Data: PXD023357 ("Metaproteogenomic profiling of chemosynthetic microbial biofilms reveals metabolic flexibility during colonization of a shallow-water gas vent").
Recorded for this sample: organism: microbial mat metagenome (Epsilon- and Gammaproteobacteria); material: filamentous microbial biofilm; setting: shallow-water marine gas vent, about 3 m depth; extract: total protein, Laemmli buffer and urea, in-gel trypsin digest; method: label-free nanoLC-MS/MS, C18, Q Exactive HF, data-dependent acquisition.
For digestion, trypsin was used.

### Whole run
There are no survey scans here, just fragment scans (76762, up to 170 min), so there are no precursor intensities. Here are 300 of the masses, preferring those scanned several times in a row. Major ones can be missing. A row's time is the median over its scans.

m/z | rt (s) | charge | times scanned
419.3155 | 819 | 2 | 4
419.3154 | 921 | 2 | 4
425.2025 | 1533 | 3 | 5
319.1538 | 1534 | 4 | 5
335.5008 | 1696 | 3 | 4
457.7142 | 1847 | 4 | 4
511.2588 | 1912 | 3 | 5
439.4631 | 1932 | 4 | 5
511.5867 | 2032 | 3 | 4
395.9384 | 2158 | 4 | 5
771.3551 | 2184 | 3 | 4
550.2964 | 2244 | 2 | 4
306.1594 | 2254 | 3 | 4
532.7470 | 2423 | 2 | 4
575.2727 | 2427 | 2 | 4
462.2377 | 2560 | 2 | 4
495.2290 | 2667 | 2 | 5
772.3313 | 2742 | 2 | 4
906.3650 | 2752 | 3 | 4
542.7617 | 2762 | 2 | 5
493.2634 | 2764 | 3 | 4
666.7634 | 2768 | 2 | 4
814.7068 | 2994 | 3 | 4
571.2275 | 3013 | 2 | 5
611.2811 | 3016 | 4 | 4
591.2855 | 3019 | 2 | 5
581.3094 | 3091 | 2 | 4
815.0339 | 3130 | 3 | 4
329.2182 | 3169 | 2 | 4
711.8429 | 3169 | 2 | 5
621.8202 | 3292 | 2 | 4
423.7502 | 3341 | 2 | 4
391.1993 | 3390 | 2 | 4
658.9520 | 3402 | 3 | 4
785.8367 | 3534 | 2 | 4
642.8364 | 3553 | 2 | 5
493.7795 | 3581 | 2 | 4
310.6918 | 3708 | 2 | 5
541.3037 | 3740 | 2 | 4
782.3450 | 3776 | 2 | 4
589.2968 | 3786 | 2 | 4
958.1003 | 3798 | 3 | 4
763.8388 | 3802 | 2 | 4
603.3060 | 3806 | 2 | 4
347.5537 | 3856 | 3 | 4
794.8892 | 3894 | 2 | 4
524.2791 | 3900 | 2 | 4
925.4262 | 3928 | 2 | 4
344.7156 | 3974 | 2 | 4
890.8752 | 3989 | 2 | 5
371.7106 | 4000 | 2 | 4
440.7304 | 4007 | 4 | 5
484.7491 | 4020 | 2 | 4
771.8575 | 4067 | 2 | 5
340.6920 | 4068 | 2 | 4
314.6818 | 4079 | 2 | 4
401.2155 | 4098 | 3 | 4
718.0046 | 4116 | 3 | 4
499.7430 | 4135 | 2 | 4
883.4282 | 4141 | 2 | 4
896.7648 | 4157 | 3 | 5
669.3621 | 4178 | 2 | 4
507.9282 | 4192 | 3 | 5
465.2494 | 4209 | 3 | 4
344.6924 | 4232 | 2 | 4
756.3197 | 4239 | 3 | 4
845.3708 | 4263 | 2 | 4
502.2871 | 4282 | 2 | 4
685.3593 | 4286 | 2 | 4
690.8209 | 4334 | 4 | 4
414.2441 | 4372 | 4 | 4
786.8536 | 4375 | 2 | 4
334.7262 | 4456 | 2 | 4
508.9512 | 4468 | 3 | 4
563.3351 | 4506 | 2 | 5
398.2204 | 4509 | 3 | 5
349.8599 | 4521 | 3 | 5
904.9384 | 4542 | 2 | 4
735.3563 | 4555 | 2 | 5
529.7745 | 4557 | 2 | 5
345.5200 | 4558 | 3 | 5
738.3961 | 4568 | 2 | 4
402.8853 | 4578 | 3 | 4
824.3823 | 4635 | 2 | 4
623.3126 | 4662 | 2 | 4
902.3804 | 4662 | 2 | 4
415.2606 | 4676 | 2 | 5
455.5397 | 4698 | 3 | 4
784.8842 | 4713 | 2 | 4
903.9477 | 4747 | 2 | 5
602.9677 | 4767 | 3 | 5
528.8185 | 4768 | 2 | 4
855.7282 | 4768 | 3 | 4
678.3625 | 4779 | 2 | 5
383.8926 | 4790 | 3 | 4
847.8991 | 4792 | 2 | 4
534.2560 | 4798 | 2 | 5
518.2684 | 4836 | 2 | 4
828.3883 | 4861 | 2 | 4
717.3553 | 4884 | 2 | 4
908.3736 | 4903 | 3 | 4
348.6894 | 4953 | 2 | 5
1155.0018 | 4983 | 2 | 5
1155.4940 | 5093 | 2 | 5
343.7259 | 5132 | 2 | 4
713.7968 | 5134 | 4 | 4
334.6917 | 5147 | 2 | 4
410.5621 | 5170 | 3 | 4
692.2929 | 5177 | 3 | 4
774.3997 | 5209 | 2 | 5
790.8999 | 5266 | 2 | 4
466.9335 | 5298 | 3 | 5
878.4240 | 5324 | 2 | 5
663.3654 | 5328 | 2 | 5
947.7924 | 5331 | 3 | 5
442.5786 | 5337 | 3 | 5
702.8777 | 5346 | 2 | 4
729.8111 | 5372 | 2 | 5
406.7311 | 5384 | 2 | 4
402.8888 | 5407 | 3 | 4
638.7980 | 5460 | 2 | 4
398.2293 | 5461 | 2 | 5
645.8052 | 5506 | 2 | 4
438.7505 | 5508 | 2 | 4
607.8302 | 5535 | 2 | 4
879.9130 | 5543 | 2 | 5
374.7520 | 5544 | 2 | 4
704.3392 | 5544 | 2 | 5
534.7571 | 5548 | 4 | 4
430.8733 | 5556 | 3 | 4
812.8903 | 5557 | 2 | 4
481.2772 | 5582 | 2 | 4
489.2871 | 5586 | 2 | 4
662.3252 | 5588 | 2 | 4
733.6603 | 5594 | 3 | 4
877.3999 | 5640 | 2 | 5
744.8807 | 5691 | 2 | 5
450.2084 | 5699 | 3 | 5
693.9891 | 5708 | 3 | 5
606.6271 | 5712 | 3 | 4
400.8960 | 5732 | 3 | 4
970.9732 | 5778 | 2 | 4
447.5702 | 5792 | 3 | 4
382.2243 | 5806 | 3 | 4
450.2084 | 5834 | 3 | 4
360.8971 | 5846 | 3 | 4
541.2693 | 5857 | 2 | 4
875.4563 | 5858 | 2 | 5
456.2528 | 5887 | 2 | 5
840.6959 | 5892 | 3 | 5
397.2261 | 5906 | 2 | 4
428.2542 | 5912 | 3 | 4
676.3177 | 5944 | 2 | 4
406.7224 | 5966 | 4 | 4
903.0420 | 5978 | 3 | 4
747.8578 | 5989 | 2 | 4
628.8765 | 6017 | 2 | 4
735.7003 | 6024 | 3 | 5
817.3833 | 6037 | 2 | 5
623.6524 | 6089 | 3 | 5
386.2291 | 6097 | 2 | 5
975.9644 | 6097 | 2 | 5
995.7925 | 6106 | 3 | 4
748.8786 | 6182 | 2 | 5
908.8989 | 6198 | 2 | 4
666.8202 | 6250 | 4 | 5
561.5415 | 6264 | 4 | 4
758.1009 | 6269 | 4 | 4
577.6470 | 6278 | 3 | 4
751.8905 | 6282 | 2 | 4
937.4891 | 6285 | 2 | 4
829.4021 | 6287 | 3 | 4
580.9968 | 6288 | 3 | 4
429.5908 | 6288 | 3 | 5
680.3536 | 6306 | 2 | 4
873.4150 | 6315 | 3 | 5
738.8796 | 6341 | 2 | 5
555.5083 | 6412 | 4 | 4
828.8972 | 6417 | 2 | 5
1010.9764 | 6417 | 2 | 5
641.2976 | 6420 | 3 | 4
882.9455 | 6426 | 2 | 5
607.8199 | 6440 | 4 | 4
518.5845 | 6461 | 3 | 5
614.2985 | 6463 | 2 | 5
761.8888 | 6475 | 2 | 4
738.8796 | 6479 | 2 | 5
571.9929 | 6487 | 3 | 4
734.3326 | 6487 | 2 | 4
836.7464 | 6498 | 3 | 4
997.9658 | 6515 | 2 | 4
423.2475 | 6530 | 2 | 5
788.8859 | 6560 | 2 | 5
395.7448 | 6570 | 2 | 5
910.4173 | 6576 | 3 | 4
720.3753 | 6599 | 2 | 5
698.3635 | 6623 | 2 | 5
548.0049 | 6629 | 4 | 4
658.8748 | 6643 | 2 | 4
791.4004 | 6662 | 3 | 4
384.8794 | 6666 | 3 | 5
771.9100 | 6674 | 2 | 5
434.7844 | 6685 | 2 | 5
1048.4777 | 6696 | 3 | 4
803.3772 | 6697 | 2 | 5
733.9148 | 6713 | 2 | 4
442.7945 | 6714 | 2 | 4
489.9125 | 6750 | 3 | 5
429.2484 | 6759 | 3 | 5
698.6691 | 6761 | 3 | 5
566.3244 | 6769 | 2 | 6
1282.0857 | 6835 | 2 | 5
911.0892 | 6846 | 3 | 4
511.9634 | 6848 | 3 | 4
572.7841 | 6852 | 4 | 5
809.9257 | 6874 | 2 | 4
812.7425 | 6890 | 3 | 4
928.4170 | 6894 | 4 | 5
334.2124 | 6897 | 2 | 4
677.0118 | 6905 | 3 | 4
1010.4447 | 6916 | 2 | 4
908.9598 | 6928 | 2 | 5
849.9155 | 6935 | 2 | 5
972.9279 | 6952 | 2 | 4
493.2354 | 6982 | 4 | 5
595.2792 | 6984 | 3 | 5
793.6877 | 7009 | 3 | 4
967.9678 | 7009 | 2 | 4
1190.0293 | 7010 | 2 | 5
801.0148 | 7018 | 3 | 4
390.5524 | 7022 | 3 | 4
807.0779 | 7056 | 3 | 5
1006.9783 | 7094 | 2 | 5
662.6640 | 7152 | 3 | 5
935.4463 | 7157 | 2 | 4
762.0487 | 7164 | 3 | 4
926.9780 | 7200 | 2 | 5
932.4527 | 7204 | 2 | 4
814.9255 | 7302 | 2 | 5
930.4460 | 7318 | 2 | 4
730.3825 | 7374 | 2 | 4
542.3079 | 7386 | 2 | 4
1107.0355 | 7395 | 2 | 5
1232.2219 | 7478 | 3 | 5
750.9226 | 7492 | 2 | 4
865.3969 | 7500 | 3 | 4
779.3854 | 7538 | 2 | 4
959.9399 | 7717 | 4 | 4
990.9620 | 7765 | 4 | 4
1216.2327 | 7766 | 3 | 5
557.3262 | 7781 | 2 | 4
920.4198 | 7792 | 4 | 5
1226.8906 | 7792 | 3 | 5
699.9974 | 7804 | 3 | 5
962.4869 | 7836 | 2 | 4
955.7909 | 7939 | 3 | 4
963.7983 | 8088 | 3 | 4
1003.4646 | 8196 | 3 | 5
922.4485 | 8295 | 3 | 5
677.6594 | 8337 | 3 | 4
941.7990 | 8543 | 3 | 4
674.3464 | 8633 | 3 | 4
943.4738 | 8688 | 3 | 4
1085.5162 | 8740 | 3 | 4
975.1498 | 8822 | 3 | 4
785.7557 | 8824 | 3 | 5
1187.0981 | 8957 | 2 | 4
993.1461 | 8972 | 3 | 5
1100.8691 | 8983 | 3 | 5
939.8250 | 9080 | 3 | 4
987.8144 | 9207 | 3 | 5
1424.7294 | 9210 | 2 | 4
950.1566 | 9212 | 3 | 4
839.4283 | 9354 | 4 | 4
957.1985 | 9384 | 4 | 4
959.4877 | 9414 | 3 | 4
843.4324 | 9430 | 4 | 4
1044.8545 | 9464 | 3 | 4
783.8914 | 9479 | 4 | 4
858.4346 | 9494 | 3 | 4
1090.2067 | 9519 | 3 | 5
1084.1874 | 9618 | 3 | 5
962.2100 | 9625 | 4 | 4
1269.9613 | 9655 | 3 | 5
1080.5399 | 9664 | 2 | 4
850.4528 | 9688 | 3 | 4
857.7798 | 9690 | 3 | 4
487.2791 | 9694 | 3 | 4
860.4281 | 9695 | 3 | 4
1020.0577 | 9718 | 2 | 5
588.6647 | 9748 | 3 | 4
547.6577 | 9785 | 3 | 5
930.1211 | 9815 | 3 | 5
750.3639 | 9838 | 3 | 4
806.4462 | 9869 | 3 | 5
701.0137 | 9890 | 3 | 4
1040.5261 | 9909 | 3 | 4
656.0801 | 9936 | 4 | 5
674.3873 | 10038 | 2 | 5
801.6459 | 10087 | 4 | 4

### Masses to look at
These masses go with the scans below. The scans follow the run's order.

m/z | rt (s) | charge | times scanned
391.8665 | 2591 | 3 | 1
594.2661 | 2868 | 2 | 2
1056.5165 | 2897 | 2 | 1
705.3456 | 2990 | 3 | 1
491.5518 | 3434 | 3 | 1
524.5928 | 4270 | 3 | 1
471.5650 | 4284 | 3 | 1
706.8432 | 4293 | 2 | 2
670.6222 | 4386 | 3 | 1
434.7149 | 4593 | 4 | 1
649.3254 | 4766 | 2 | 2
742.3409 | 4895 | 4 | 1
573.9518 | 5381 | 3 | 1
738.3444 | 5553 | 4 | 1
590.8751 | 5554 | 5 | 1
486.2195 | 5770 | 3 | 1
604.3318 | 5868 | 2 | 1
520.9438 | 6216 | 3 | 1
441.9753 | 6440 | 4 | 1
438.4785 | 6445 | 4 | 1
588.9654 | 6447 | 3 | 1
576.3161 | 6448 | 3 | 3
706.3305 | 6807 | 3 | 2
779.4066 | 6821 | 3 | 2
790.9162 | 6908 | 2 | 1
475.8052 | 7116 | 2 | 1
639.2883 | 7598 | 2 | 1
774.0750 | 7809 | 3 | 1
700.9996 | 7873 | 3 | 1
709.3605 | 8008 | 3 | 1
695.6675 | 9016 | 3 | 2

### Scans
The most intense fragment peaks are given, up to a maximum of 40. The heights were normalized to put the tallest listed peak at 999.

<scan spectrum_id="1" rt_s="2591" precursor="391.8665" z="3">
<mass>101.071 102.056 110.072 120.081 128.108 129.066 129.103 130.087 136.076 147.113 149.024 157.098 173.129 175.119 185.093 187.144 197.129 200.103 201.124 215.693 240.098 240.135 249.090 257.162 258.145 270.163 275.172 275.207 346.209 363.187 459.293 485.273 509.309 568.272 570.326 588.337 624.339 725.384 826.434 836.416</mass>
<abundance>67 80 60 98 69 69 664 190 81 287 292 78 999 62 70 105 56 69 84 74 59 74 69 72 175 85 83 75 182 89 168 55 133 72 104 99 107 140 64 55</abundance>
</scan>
Proposed sequence: SIM[Oxidation]TTDSFKK
Match confidence: 98%
Ion assignments: imm F (120.081) | y1-H2O (129.103) | y1-NH3 (130.087) | y1 (147.113) | a2 (173.129) | b2 (201.124) | y2 (275.207) | y4 (509.309) | y5 (624.339) | y6 (725.384) | y7 (826.434)

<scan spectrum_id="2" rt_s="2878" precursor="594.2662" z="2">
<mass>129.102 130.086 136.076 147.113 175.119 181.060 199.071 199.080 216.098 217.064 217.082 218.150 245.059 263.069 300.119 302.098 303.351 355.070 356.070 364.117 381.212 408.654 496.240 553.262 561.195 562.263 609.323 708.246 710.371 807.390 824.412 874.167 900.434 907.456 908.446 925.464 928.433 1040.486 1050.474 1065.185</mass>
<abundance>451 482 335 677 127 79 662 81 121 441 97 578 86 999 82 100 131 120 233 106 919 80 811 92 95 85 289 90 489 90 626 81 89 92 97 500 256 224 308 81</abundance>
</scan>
Proposed sequence: M[Oxidation]DTNTIDYAK
Match confidence: 99%
Ion assignments: y1-H2O (129.102) | y1-NH3 (130.086) | imm Y (136.076) | y1 (147.113) | b2-CH4SO (199.071) | int TN (216.098) | int DT (217.082) | y2 (218.150) | b2-H2O (245.059) | b2 (263.069) | b3-CH4SO (300.119) | b3 (364.117) | y3 (381.212) | y4 (496.240) | b5-H2O (561.195) | precursor-CH4SO++ (562.263) | y5 (609.323) | y6 (710.371) | y7-NH3 (807.390) | y7 (824.412) | y8-H2O (907.456) | y8 (925.464) | y9 (1040.486)

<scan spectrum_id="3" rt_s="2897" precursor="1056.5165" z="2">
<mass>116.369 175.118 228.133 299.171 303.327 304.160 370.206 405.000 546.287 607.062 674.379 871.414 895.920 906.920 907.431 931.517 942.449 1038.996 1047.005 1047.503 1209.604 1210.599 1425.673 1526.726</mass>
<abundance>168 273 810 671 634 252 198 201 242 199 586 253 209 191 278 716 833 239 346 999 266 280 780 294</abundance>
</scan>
Proposed sequence: VQAANTTSDYDREKLDER isolated at M+1
Match confidence: 75%
Ion assignments: y1 (175.118) | b2 (228.133) | b3 (299.171) | y2 (304.160) | b4 (370.206) | y14++ (871.414) | b16-NH3++ (895.920) | y15++ (906.920) | y16++ (942.449) | precursor-H2O++ (1047.005) | precursor-NH3++ (1047.503) | y11 (1425.673) | y12 (1526.726)

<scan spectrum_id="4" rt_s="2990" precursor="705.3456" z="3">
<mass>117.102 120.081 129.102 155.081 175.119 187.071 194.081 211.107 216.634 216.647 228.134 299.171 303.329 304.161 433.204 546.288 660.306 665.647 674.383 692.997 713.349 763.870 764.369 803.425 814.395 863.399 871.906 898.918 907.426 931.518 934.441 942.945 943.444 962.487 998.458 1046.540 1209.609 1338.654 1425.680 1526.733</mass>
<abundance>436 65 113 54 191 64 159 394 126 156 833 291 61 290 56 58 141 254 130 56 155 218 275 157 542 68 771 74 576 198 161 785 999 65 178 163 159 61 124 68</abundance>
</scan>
Proposed sequence: VQAAN[Deamidated]TTSDYDREKLDER isolated at M+2
Match confidence: 90%
Ion assignments: y1 (175.119) | b2-NH3 (211.107) | b2 (228.134) | b3 (299.171) | y2 (304.161) | y11++ (713.349) | y12++ (763.870) | y12++ M+1 (764.369) | y13++ (814.395) | y14-NH3++ (863.399) | y14++ (871.906) | y15-NH3++ (898.918) | y15++ (907.426) | y16-NH3++ (934.441) | y16++ (942.945) | y16++ M+1 (943.444) | y17-NH3++ (998.458) | y10 (1338.654) | y11 (1425.680) | y12 (1526.733)

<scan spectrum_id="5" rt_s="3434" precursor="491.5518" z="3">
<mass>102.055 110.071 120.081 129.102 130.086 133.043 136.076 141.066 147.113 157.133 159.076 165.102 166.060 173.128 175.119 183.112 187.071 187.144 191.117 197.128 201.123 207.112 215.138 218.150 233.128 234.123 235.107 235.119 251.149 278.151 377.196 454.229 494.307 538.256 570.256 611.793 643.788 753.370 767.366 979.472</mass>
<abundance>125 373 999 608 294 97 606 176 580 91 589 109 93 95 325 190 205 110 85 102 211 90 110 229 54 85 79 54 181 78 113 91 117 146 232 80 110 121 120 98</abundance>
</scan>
Proposed sequence: DAFC[Carbamidomethyl]DM[Oxidation]EKLEAK
Match confidence: 90%
Ion assignments: imm E (102.055) | imm F (120.081) | y1-H2O (129.102) | y1-NH3 (130.086) | imm C(cam) (133.043) | y1 (147.113) | a2 (159.076) | b2 (187.071) | y2-NH3 (201.123) | y2 (218.150) | y9-CH4SO++ (538.256) | y9++ (570.256) | y10-CH4SO++ (611.793) | y10++ (643.788) | y8 (979.472)

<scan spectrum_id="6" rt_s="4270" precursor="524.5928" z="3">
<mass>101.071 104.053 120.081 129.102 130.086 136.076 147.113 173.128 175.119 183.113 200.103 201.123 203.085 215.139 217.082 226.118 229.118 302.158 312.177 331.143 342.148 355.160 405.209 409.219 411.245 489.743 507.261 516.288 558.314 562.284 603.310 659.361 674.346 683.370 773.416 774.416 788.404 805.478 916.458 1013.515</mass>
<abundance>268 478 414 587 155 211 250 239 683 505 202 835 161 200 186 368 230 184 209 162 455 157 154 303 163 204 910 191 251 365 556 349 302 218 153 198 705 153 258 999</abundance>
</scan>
Proposed sequence: EVMAQPQETFVHR
Match confidence: 99%
Ion assignments: imm Q (101.071) | imm M (104.053) | imm F (120.081) | y1 (175.119) | int AQ (200.103) | a2 (201.123) | int MA (203.085) | int QP (226.118) | b2 (229.118) | y2 (312.177) | int MAQ (331.143) | b3-H2O (342.148) | int PQE (355.160) | y3 (411.245) | y8++ (507.261) | y4 (558.314) | y9-H2O++ (562.284) | y5 (659.361) | y6 (788.404) | y7 (916.458) | y8 (1013.515)
Likely also present: EKPSVAAIVAPTSGNK, 3+, precursor 523.63. Ions: y1 (147.113) | y4 (405.209) | y6 (603.310) | y7 (674.346) | b7 (683.370) | y8 (773.416)

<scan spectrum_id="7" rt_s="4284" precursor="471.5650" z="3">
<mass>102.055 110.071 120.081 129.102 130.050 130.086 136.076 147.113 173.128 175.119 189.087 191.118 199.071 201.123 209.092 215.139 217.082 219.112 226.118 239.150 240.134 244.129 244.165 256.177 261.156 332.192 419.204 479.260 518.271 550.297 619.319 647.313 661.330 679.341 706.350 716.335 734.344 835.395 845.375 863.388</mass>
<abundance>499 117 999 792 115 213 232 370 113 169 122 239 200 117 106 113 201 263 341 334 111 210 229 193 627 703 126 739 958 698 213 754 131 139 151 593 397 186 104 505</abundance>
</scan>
Proposed sequence: VRFDESEAFANK
Match confidence: 99%
Ion assignments: imm E (102.055) | b2-NH3++ (120.081) | y1-H2O (129.102) | y1-NH3 (130.086) | y1 (147.113) | int ES-CO (189.087) | int AF-CO (191.118) | int ES-H2O (199.071) | int ES (217.082) | int AF (219.112) | b2-NH3 (239.150) | y4++ (240.134) | y2-NH3 (244.129) | b2 (256.177) | y2 (261.156) | y3 (332.192) | int RFD (419.204) | y4 (479.260) | b4 (518.271) | y5 (550.297) | a5 (619.319) | b5 (647.313) | y6-H2O (661.330) | y6 (679.341) | a6 (706.350) | b6-H2O (716.335) | b6 (734.344) | a7 (835.395) | b7-H2O (845.375) | b7 (863.388)

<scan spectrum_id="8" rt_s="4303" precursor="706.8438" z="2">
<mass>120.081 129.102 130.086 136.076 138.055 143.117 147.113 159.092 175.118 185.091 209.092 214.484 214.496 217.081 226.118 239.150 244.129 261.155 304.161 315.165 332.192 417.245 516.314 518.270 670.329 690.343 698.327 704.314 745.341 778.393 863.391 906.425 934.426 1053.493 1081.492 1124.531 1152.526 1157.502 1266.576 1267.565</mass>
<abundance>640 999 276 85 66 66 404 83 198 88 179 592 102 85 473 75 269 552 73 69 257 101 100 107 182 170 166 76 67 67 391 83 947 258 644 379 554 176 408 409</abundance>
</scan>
The same neutral mass as scan 7, at another charge and at about the same time. Recurring here: that scan's b4, b7, y1, y2 and y3.
Proposed sequence: VRFDESEAFANK
Match confidence: 99%
Ion assignments: imm F (120.081) | y1-H2O (129.102) | y1-NH3 (130.086) | y1 (147.113) | int ES (217.081) | b2-NH3 (239.150) | y2-NH3 (244.129) | y2 (261.155) | y3-NH3 (315.165) | y3 (332.192) | b4 (518.270) | precursor-NH3++ (698.327) | b7 (863.391) | a8 (906.425) | b8 (934.426) | a9 (1053.493) | b9 (1081.492) | a10 (1124.531) | b10 (1152.526) | y10 (1157.502) | b11 (1266.576)

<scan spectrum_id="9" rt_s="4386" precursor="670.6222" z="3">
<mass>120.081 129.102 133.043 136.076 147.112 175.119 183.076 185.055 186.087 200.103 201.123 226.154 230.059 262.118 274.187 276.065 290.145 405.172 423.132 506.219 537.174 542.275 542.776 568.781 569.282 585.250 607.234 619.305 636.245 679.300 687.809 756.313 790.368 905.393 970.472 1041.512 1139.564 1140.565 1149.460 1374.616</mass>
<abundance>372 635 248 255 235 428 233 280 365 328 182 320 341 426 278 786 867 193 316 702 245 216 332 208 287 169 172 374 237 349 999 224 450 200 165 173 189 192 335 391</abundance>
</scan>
Proposed sequence: C[Carbamidomethyl]DFNVPKDEDGNITDDR
Match confidence: 99%
Ion assignments: imm F (120.081) | a1 (133.043) | y1 (175.119) | int PK (226.154) | int FN (262.118) | b2 (276.065) | y2 (290.145) | y3 (405.172) | b3 (423.132) | y4 (506.219) | b4 (537.174) | int PKDED (585.250) | y5 (619.305) | b5 (636.245) | y12-NH3++ (679.300) | y12++ (687.809) | y7 (790.368) | y8 (905.393) | y10 (1149.460) | y12 (1374.616)

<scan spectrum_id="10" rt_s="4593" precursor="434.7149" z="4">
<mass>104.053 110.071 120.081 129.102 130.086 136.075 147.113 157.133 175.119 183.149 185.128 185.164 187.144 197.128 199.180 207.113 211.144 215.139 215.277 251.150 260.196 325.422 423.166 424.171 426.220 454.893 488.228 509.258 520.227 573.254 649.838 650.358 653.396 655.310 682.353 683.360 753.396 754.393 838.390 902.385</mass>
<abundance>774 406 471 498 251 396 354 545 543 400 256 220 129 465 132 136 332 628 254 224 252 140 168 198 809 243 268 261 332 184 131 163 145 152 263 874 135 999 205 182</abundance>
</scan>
Proposed sequence: ELMPLLHGGSQM[Oxidation]GGHR
Match confidence: 90%
Ion assignments: imm M (104.053) | imm H (110.071) | y1 (175.119) | a2 (215.139) | y4 (426.220) | y13+++ (454.893) | y10-CH4SO++ (488.228) | b10-H2O++ (509.258) | y10++ (520.227) | y5 (573.254) | y9-CH4SO (838.390) | y9 (902.385)

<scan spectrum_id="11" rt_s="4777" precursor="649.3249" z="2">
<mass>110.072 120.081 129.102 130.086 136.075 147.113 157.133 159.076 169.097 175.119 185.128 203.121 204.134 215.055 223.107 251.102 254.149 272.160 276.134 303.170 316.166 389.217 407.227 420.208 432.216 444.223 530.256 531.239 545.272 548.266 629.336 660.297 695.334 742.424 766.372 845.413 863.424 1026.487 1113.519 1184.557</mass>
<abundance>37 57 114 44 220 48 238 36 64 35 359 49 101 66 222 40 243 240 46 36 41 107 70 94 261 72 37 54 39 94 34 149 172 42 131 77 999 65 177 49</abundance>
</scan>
Proposed sequence: LASYPAFQTDGK
Match confidence: 99%
Ion assignments: imm F (120.081) | y1-H2O (129.102) | y1-NH3 (130.086) | imm Y (136.075) | y1 (147.113) | a2 (157.133) | int AS (159.076) | int PA (169.097) | b2 (185.128) | y2 (204.134) | int SY-CO (223.107) | int SY (251.102) | b3-H2O (254.149) | b3 (272.160) | int FQ (276.134) | int PAF (316.166) | y4 (420.208) | y8++ (432.216) | int PAFQ (444.223) | y5-H2O (530.256) | y5-NH3 (531.239) | int PAFQT (545.272) | y5 (548.266) | int PAFQTD (660.297) | y6 (695.334) | y7 (766.372) | y8-H2O (845.413) | y8 (863.424) | y9 (1026.487) | y10 (1113.519) | y11 (1184.557)

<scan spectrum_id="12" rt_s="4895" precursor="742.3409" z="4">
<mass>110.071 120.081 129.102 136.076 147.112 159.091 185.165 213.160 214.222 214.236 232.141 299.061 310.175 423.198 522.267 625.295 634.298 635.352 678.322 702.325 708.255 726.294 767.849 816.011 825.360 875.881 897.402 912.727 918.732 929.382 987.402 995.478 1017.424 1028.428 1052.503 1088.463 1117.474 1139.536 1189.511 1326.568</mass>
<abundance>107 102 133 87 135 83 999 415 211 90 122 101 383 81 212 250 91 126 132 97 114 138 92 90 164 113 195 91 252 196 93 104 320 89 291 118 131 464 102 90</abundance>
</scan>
Proposed sequence: IVLGDHVLM[Oxidation]DGGTGC[Carbamidomethyl]VHTAPGHGEDDYK
Match confidence: 90%
Ion assignments: imm H (110.071) | y1-H2O (129.102) | imm Y (136.076) | y1 (147.112) | a2 (185.165) | b2 (213.160) | y2 (310.175) | int LGDH (423.198) | b6 (635.352) | y6 (726.294) | y26+++ (918.732) | y9 (1017.424) | b21++ (1052.503) | y10 (1088.463) | y11 (1189.511) | y12 (1326.568)

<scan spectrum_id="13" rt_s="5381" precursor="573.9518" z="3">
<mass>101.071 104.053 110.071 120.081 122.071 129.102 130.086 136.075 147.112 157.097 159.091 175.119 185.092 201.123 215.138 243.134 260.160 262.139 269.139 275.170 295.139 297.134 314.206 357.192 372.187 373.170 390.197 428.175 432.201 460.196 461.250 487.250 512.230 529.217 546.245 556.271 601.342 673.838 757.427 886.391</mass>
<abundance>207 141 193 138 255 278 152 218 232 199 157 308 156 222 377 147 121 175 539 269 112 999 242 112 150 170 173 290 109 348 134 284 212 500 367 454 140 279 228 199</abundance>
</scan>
Against scan 10, the neutral mass is about 16.00 Da lighter. Shared peaks include that scan's y1. Shifted by that mass, divided by the ion's charge: scan 10's y9 to 886.391, y10++ to 512.230.
Proposed sequence: ELMPLLHGGSQMGGHR
Match confidence: 90%
Ion assignments: imm Q (101.071) | imm M (104.053) | imm H (110.071) | y1 (175.119) | a2 (215.138) | b2 (243.134) | y10++ (512.230) | y13++ (673.838) | y9 (886.391)

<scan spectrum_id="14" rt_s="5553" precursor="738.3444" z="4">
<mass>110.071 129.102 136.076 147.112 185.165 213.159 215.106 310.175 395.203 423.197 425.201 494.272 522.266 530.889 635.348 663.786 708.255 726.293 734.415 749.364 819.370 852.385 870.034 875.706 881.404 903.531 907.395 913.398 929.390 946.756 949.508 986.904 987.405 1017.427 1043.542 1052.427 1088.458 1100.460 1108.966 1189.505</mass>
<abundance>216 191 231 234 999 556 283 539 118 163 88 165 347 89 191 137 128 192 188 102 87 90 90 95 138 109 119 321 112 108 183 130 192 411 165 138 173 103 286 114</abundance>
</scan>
Compared with scan 12, this peptide measures about 15.99 Da lighter. Recurring here: scan 12's b2, b6, y1, y2, y6, y9, y10 and y11. Moved by the same mass, divided by the ion's charge: that scan's y26+++ to 913.398.
Proposed sequence: IVLGDHVLMDGGTGC[Carbamidomethyl]VHTAPGHGEDDYK
Match confidence: 99%
Ion assignments: imm H (110.071) | y1-H2O (129.102) | imm Y (136.076) | y1 (147.112) | a2 (185.165) | b2 (213.159) | y2 (310.175) | int LGDH (423.197) | y3 (425.201) | b6 (635.348) | y12++ (663.786) | y6 (726.293) | b7 (734.415) | y25+++ (875.706) | y26+++ (913.398) | y18++ (929.390) | y19++ (986.904) | y19++ M+1 (987.405) | y9 (1017.427) | y20++ (1052.427) | y10 (1088.458) | y21-NH3++ (1100.460) | y21++ (1108.966) | y11 (1189.505)

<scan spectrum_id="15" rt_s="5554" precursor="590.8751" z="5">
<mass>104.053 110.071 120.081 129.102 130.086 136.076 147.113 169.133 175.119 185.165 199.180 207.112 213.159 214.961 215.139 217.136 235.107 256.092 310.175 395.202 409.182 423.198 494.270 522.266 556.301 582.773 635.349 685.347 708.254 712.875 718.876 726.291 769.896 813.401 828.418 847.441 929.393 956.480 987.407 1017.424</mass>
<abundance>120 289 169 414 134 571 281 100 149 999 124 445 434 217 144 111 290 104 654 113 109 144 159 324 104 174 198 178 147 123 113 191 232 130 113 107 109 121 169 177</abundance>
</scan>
Same neutral mass as scan 14, in a different charge state and at about the same time. Shared peaks include that scan's b2, b6, y1, y2, y6, y9 and y18++.
Proposed sequence: IVLGDHVLMDGGTGC[Carbamidomethyl]VHTAPGHGEDDYK
Match confidence: 90%
Ion assignments: imm M (104.053) | imm H (110.071) | y1-H2O (129.102) | y1-NH3 (130.086) | imm Y (136.076) | y1 (147.113) | a2 (185.165) | b2 (213.159) | y2 (310.175) | int GDHV (409.182) | int LGDH (423.198) | b6 (635.349) | y6 (726.291) | y18++ (929.393) | y9 (1017.424)

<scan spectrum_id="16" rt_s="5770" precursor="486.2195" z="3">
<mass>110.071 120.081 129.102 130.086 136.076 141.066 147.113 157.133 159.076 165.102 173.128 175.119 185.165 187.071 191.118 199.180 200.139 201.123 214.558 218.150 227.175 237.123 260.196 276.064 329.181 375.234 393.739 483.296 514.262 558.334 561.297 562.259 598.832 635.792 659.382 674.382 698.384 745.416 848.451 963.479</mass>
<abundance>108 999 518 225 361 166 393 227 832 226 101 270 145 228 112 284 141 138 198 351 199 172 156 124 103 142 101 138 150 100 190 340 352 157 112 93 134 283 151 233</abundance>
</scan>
Against scan 5, the neutral mass is about 16.00 Da lighter. Shared peaks include that scan's b2, y1 and y2. Shifted by that mass, divided by the ion's charge: scan 5's y8 to 963.479, y9++ to 562.259, y10++ to 635.792.
Proposed sequence: DAFC[Carbamidomethyl]DMEKLEAK
Match confidence: 99%
Ion assignments: imm F (120.081) | y1-H2O (129.102) | y1-NH3 (130.086) | y1 (147.113) | a2 (159.076) | b2 (187.071) | y2-H2O (200.139) | y2-NH3 (201.123) | y2 (218.150) | int C[Carbamidomethyl]D (276.064) | y3-H2O (329.181) | y9++ (562.259) | y10++ (635.792) | y7 (848.451) | y8 (963.479)

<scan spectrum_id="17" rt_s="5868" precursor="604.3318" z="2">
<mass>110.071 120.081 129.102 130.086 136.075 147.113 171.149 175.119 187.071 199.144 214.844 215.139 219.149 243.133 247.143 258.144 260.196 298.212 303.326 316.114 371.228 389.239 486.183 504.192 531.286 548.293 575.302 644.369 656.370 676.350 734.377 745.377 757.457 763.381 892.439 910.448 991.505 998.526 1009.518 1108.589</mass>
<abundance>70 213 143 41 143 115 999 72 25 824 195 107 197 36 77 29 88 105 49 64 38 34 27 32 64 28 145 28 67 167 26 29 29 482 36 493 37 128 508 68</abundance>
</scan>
Proposed sequence: VVVFSTGEELK
Match confidence: 99%
Ion assignments: imm F (120.081) | y1-H2O (129.102) | y1-NH3 (130.086) | y1 (147.113) | a2 (171.149) | int GE (187.071) | b2 (199.144) | int EL-CO (215.139) | int VF-CO (219.149) | int EL (243.133) | int VF (247.143) | y2 (260.196) | b3 (298.212) | int GEE (316.114) | y3-H2O (371.228) | y3 (389.239) | y5 (575.302) | y6 (676.350) | y7-H2O (745.377) | y7 (763.381) | y8-H2O (892.439) | y8 (910.448) | y9-H2O (991.505) | y9 (1009.518) | y10 (1108.589)

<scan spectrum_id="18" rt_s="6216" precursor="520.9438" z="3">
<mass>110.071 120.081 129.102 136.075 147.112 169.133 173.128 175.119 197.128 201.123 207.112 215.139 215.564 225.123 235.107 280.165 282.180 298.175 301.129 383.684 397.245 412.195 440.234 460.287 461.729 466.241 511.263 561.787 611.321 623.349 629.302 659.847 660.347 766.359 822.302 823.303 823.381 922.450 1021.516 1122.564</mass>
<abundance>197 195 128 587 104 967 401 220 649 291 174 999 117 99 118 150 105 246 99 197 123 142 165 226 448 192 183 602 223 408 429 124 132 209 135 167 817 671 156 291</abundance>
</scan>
Proposed sequence: ELPVTVVGHYYQR
Match confidence: 99%
Ion assignments: imm H (110.071) | imm Y (136.075) | int PV-CO (169.133) | int VT-CO (173.128) | y1 (175.119) | int PV (197.128) | int VT (201.123) | a2 (215.139) | b2-H2O (225.123) | int PVT-H2O (280.165) | int PVT (298.175) | int HY (301.129) | y5++ (383.684) | int PVTV (397.245) | y6++ (412.195) | y11+++ (440.234) | y7++ (461.729) | y3 (466.241) | y8++ (511.263) | y9++ (561.787) | y10++ (611.321) | y4 (629.302) | y11++ (659.847) | y11++ M+1 (660.347) | y5 (766.359) | y6 (823.381) | y7 (922.450) | y8 (1021.516) | y9 (1122.564)

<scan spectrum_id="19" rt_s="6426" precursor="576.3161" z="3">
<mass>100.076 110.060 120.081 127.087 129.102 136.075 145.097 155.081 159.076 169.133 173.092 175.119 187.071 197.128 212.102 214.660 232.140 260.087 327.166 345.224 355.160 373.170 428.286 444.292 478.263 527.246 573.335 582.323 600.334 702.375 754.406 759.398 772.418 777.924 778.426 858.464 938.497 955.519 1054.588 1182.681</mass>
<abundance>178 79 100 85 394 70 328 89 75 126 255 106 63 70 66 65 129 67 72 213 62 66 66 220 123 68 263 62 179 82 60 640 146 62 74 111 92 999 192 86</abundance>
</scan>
Proposed sequence: ATGDSIKVPVGEEVLGR
Match confidence: 99%
Ion assignments: a2 (145.097) | b2-H2O (155.081) | int TG (159.076) | int VP-CO (169.133) | b2 (173.092) | y1 (175.119) | int GE (187.071) | int VP (197.128) | b3-H2O (212.102) | y2 (232.140) | int GDS (260.087) | y3 (345.224) | int GDSI (373.170) | int SIKV (428.286) | y4 (444.292) | y9++ (478.263) | b6-H2O (527.246) | y5 (573.335) | y6 (702.375) | b8-H2O (754.406) | y7 (759.398) | b8 (772.418) | y15++ (777.924) | y15++ M+1 (778.426) | y8 (858.464) | y9-NH3 (938.497) | y9 (955.519) | y10 (1054.588) | y11 (1182.681)

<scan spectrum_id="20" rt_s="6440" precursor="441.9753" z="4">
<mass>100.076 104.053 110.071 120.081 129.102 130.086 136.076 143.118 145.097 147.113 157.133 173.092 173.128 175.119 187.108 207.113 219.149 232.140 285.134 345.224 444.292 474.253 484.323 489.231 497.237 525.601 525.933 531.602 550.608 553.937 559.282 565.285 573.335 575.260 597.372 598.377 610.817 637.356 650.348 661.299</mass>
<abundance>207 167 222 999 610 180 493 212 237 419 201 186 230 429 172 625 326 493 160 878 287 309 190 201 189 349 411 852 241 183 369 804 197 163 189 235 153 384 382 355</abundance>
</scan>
Relative to scan 19, this peptide measures about 37.95 Da heavier. The peaks in common include that scan's b2, y1, y2, y3, y4 and y5. Shifted by that mass, divided by the ion's charge: scan 19's y9++ to 497.237.
Proposed sequence: ATGDSIKVPVGEEVLGR with a calcium ion in place of two protons (+37.947 Da); the site is not settled
Match confidence: 90%
Ion assignments: a2 (145.097) | b2 (173.092) | y1 (175.119) | y2 (232.140) | y3 (345.224) | y4 (444.292) | y13+++ (474.253) | y9++ (497.237) | y15+++ (531.602) | y16+++ (565.285) | y5 (573.335) | y11++ (610.817) | b13++ (661.299)

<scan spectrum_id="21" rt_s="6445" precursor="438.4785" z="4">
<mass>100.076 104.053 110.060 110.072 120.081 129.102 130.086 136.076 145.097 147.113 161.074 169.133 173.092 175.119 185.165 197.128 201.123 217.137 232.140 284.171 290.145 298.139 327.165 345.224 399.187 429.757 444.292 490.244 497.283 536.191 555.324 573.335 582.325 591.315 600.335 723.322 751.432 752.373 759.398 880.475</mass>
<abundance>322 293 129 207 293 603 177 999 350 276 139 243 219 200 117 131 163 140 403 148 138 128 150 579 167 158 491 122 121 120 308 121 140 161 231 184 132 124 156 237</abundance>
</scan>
Proposed sequence: not identified

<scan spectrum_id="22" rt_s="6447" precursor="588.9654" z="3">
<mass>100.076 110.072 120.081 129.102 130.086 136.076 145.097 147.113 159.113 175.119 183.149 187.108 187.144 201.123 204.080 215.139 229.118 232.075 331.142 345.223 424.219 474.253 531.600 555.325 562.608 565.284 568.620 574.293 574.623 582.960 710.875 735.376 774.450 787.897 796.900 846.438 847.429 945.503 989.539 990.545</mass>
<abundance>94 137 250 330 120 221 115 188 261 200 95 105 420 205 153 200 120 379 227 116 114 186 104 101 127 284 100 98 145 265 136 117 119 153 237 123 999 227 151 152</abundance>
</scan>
Proposed sequence: ATGDSIKVPVGEEVLGR + a calcium ion in place of two protons (+37.947 Da) (site open)
Match confidence: 40%
Ion assignments: a2 (145.097) | y1 (175.119) | y3 (345.223) | y15+++ (531.600) | y5-H2O (555.325) | y16+++ (565.284) | precursor-H2O+++ (582.960) | y13++ (710.875) | y15-H2O++ (787.897) | y15++ (796.900) | y16++ (847.429)

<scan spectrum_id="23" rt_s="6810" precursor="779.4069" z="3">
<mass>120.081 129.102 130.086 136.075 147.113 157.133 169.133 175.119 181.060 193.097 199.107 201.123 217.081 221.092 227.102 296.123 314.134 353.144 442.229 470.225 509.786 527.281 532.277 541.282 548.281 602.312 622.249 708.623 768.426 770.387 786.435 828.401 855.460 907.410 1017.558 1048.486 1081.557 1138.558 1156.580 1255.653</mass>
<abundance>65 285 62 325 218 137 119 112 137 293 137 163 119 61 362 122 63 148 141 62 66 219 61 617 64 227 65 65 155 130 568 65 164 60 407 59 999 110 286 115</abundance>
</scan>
Proposed sequence: ALTKGESVPESGVPETM[Oxidation]FVLTK
Match confidence: 30%
Could also be: AITKGESVPESGVPETM[Oxidation]FVLTK - 30%
I/L variants: identical fragment masses.
Ion assignments (best match): imm F (120.081) | y1-H2O (129.102) | y1-NH3 (130.086) | y1 (147.113) | a2 (157.133) | int PE-CO (199.107) | int ES (217.081) | int PE (227.102) | int PES-H2O (296.123) | int PES (314.134) | int PESGV (470.225) | y9-H2O++ (532.277) | y9++ (541.282) | int PETM[Oxidation]F (622.249) | b8-H2O (768.426) | b8 (786.435) | y7 (855.460) | y9-CH4SO (1017.558) | y9 (1081.557) | b12 (1156.580) | b13 (1255.653)

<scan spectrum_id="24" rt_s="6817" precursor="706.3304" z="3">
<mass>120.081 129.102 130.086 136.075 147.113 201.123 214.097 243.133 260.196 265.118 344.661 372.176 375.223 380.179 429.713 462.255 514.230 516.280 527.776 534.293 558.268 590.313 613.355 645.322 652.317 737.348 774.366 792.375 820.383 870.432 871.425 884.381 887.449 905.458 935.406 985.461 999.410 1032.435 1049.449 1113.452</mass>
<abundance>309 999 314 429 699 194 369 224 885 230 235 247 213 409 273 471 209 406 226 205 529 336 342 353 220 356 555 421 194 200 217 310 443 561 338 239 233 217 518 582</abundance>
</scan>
Proposed sequence: EYKLEELVNDM[Oxidation]M[Oxidation]QSDLK
Match confidence: 99%
Ion assignments: y1-H2O (129.102) | y1-NH3 (130.086) | imm Y (136.075) | y1 (147.113) | int LE (243.133) | y2 (260.196) | a2 (265.118) | int LEE (372.176) | y3 (375.223) | y4 (462.255) | b4-H2O (516.280) | b4 (534.293) | y5 (590.313) | b5-H2O (645.322) | y6 (737.348) | b6-H2O (774.366) | b6 (792.375) | y7-CH4SO (820.383) | y7 (884.381) | b7-H2O (887.449) | b7 (905.458) | y8-CH4SO (935.406) | y16-H2O++ (985.461) | y8 (999.410) | y9-CH4SO (1049.449) | y9 (1113.452)

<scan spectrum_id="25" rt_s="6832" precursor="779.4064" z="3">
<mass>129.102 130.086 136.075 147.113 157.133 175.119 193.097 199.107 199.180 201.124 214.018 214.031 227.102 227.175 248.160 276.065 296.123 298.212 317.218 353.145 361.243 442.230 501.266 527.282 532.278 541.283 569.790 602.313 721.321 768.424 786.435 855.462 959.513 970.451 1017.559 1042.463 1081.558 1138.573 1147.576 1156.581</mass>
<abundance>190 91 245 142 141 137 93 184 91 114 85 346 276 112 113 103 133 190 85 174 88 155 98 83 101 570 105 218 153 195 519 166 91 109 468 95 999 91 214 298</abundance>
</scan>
Proposed sequence: ALTKGESVPESGVPETM[Oxidation]FVLTK
Match confidence: 45%
Could also be: AITKGESVPESGVPETM[Oxidation]FVLTK - 45%
I/L variants: identical fragment masses.
Ion assignments (best match): y1-H2O (129.102) | y1-NH3 (130.086) | y1 (147.113) | a2 (157.133) | int PE-CO (199.107) | int PE (227.102) | y2 (248.160) | y3 (361.243) | y9-H2O++ (532.278) | y9++ (541.283) | b12-H2O++ (569.790) | int PETM[Oxidation]FV (721.321) | b8-H2O (768.424) | b8 (786.435) | y7 (855.462) | y9-CH4SO (1017.559) | y9 (1081.558) | b12-H2O (1138.573) | b12 (1156.581)

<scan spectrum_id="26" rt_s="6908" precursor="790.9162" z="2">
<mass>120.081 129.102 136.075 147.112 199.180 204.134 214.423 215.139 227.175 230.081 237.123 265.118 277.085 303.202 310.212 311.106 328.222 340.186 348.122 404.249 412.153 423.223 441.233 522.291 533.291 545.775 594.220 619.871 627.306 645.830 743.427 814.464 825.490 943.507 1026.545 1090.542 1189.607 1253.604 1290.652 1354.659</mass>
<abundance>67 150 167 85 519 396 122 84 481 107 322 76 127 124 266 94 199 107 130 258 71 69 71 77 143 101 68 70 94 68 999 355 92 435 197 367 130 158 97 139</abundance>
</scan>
Proposed sequence: LLTYM[Oxidation]EAPLETVGK
Match confidence: 99%
Ion assignments: y1-H2O (129.102) | imm Y (136.075) | y1 (147.112) | a2 (199.180) | y2 (204.134) | int LT (215.139) | b2 (227.175) | int TY-CO (237.123) | int TY (265.118) | int M[Oxidation]E (277.085) | y3 (303.202) | b3-H2O (310.212) | int YM[Oxidation] (311.106) | b3 (328.222) | int PLE (340.186) | int M[Oxidation]EA (348.122) | y4 (404.249) | int TYM[Oxidation] (412.153) | int PLET (441.233) | y5 (533.291) | y10++ (545.775) | y11++ (627.306) | y7 (743.427) | y8 (814.464) | y9 (943.507) | y10-CH4SO (1026.545) | y10 (1090.542) | y11-CH4SO (1189.607) | y11 (1253.604) | y12-CH4SO (1290.652) | y12 (1354.659)

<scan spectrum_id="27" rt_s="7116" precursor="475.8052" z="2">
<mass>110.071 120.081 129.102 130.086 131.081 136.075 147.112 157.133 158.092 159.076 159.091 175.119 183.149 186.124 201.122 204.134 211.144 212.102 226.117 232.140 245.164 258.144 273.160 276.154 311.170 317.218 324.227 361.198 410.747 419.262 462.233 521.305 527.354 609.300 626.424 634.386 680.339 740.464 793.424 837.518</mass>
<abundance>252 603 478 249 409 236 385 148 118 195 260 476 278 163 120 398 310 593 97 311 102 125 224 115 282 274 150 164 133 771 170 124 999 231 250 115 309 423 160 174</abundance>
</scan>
Proposed sequence: LPNVPLVAK
Match confidence: 99%
Ion assignments: y1-H2O (129.102) | y1-NH3 (130.086) | y1 (147.112) | a2 (183.149) | y2-NH3 (201.122) | b2 (211.144) | int PN (212.102) | int PNV (311.170) | y3 (317.218) | y8-NH3++ (410.747) | y8++ (419.262) | b5 (521.305) | y5 (527.354) | y6 (626.424) | b6 (634.386) | y7 (740.464) | y8 (837.518)
Likely also present: SALAFWEK, 2+, precursor 476.25. Ions: b2 (159.076) | y2 (276.154) | y3 (462.233) | y4 (609.300) | y5 (680.339) | y6 (793.424)

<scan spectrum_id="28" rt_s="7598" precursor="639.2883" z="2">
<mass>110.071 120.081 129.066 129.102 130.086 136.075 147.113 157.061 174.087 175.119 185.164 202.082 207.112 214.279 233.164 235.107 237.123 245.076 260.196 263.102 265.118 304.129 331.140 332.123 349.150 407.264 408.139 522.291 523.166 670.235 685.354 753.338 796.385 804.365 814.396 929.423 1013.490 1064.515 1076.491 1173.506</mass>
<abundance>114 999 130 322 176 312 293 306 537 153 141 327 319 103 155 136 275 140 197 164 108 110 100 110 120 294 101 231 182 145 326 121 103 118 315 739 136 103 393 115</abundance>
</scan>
Proposed sequence: NSFDEYDFLK
Match confidence: 99%
Ion assignments: imm F (120.081) | y1-H2O (129.102) | y1-NH3 (130.086) | imm Y (136.075) | y1 (147.113) | a2 (174.087) | b2 (202.082) | int SF-CO (207.112) | int SF (235.107) | int DE (245.076) | y2 (260.196) | int FD (263.102) | b3-H2O (331.140) | b3-NH3 (332.123) | b3 (349.150) | y3 (407.264) | int DEY (408.139) | y4 (522.291) | int DEYD (523.166) | y5 (685.354) | y6-H2O (796.385) | y6 (814.396) | y7 (929.423) | y8 (1076.491)

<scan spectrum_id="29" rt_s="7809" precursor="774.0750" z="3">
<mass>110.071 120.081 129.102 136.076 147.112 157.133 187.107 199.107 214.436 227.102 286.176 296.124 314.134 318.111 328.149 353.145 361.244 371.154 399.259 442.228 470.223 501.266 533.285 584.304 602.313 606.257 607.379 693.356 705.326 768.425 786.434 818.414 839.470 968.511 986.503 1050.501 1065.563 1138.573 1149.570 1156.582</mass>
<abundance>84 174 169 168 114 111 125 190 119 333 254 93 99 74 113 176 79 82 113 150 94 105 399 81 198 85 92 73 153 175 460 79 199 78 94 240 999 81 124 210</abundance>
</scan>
Proposed sequence: ALTKGESVPESGVPETMFVLTK
Match confidence: 45%
Could also be: AITKGESVPESGVPETMFVLTK - 45%
I/L variants: identical fragment masses.
Ion assignments (best match): imm F (120.081) | y1-H2O (129.102) | y1 (147.112) | a2 (157.133) | int SV (187.107) | int PE-CO (199.107) | int PE (227.102) | b3 (286.176) | int PES-H2O (296.124) | int PES (314.134) | int PET (328.149) | y3 (361.244) | int PESG (371.154) | int PESGV (470.223) | y9++ (533.285) | int PETMF (606.257) | y5 (607.379) | int PETMFV (705.326) | b8-H2O (768.425) | b8 (786.434) | y7 (839.470) | y8 (968.511) | y9 (1065.563) | b12-H2O (1138.573) | b12 (1156.582)

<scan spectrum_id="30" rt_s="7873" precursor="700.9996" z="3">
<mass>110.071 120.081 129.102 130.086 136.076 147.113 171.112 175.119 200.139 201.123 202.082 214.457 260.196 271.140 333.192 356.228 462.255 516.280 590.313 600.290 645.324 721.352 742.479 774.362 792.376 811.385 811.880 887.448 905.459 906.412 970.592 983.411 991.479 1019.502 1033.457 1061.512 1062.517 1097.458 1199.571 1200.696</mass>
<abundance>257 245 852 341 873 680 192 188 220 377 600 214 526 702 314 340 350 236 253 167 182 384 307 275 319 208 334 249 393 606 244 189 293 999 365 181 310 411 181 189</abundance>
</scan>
Compared with scan 24, this peptide measures about 15.99 Da lighter. Recurring here: that scan's b6, b7, y1, y2, y4 and y5. Shifted by that mass: that scan's y6 to 721.352, y8 to 983.411, y9 to 1097.458.
Proposed sequence: EYKLEELVNDM[Oxidation]MQSDLK
Match confidence: 95%
Ion assignments: y1-H2O (129.102) | y1-NH3 (130.086) | imm Y (136.076) | y1 (147.113) | y2 (260.196) | y4 (462.255) | b4-H2O (516.280) | y5 (590.313) | b5-H2O (645.324) | y6 (721.352) | b6-H2O (774.362) | b6 (792.376) | b7-H2O (887.448) | b7 (905.459) | y8 (983.411) | y9-CH4SO (1033.457) | y9 (1097.458)

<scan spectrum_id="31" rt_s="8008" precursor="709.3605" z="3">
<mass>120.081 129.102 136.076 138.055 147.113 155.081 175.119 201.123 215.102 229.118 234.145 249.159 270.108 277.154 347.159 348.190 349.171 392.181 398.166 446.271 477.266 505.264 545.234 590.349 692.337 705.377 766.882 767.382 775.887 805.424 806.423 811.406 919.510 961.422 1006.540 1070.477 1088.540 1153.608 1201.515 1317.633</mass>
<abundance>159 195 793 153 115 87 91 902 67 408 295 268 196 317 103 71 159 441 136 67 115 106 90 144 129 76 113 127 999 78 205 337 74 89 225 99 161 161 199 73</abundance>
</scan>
Proposed sequence: DIYLAPGDQFSLTDLKDSK
Match confidence: 99%
Ion assignments: imm F (120.081) | y1-H2O (129.102) | imm Y (136.076) | y1 (147.113) | int PG (155.081) | a2 (201.123) | b2 (229.118) | y2 (234.145) | int IY-CO (249.159) | int PGD (270.108) | int IY (277.154) | int YLA (348.190) | y3 (349.171) | b3 (392.181) | int PGDQ (398.166) | y4 (477.266) | b4 (505.264) | int PGDQF (545.234) | y5 (590.349) | y6 (705.377) | y14-H2O++ (766.882) | y14-H2O++ M+1 (767.382) | y14++ (775.887) | y7 (806.423) | y15++ (811.406) | y8 (919.510) | y9 (1006.540) | y10 (1153.608)

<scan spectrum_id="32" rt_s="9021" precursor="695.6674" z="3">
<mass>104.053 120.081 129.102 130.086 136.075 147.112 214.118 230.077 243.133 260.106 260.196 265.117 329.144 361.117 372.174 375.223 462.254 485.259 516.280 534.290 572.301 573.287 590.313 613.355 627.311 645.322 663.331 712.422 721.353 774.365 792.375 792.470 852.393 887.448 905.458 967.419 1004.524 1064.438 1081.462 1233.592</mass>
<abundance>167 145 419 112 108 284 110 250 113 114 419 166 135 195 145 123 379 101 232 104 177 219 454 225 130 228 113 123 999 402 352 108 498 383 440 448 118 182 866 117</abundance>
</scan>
Against scan 30, the neutral mass is about 16.00 Da lighter. Shared peaks include scan 30's b6, b7, y1, y2, y4, y5 and y6. Moved by the same mass: scan 30's y8 to 967.419, y9 to 1081.462.
Proposed sequence: EYKLEELVNDMMQSDLK
Match confidence: 99%
Ion assignments: imm M (104.053) | y1-H2O (129.102) | y1-NH3 (130.086) | imm Y (136.075) | y1 (147.112) | int VN (214.118) | int ND (230.077) | int LE (243.133) | int MQ (260.106) | y2 (260.196) | a2 (265.117) | int VND (329.144) | int NDM (361.117) | int LEE (372.174) | y3 (375.223) | y4 (462.254) | int LEEL (485.259) | b4-H2O (516.280) | b4 (534.290) | y5-H2O (572.301) | y5-NH3 (573.287) | y5 (590.313) | b5-H2O (645.322) | b5 (663.331) | y6 (721.353) | b6-H2O (774.365) | b6 (792.375) | y7 (852.393) | b7-H2O (887.448) | b7 (905.458) | y8 (967.419) | b8 (1004.524) | y9-NH3 (1064.438) | y9 (1081.462) | b10 (1233.592)

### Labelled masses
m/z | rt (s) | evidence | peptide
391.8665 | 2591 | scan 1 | SIM[Oxidation]TTDSFKK
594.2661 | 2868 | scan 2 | M[Oxidation]DTNTIDYAK
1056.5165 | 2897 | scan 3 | VQAANTTSDYDREKLDER isolated at M+1 (uncertain)
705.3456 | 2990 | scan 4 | VQAAN[Deamidated]TTSDYDREKLDER isolated at M+2
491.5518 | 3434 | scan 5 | DAFC[Carbamidomethyl]DM[Oxidation]EKLEAK
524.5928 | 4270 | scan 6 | EVMAQPQETFVHR
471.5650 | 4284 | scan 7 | VRFDESEAFANK
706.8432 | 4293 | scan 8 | VRFDESEAFANK
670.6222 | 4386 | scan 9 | C[Carbamidomethyl]DFNVPKDEDGNITDDR
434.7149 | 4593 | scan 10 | ELMPLLHGGSQM[Oxidation]GGHR
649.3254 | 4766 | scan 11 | LASYPAFQTDGK
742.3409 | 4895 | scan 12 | IVLGDHVLM[Oxidation]DGGTGC[Carbamidomethyl]VHTAPGHGEDDYK
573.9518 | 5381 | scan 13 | ELMPLLHGGSQMGGHR
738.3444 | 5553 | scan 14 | IVLGDHVLMDGGTGC[Carbamidomethyl]VHTAPGHGEDDYK
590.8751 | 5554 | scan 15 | IVLGDHVLMDGGTGC[Carbamidomethyl]VHTAPGHGEDDYK
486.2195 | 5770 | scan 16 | DAFC[Carbamidomethyl]DMEKLEAK
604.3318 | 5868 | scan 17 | VVVFSTGEELK
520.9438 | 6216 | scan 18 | ELPVTVVGHYYQR
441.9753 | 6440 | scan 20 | ATGDSIKVPVGEEVLGR, carrying a calcium ion in place of two protons (+37.947 Da) at an undetermined site
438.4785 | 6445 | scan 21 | unlabelled
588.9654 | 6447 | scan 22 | ATGDSIKVPVGEEVLGR plus a calcium ion in place of two protons (+37.947 Da), site not determined (only a guess)
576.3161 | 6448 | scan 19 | ATGDSIKVPVGEEVLGR
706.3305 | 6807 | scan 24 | EYKLEELVNDM[Oxidation]M[Oxidation]QSDLK
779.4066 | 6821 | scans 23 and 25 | ALTKGESVPESGVPETM[Oxidation]FVLTK (I or L uncertain)
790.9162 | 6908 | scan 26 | LLTYM[Oxidation]EAPLETVGK
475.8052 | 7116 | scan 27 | LPNVPLVAK
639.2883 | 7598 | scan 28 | NSFDEYDFLK
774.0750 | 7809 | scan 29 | ALTKGESVPESGVPETMFVLTK (I or L uncertain)
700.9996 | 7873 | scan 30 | EYKLEELVNDM[Oxidation]MQSDLK
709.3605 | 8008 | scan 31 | DIYLAPGDQFSLTDLKDSK
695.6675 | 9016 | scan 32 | EYKLEELVNDMMQSDLK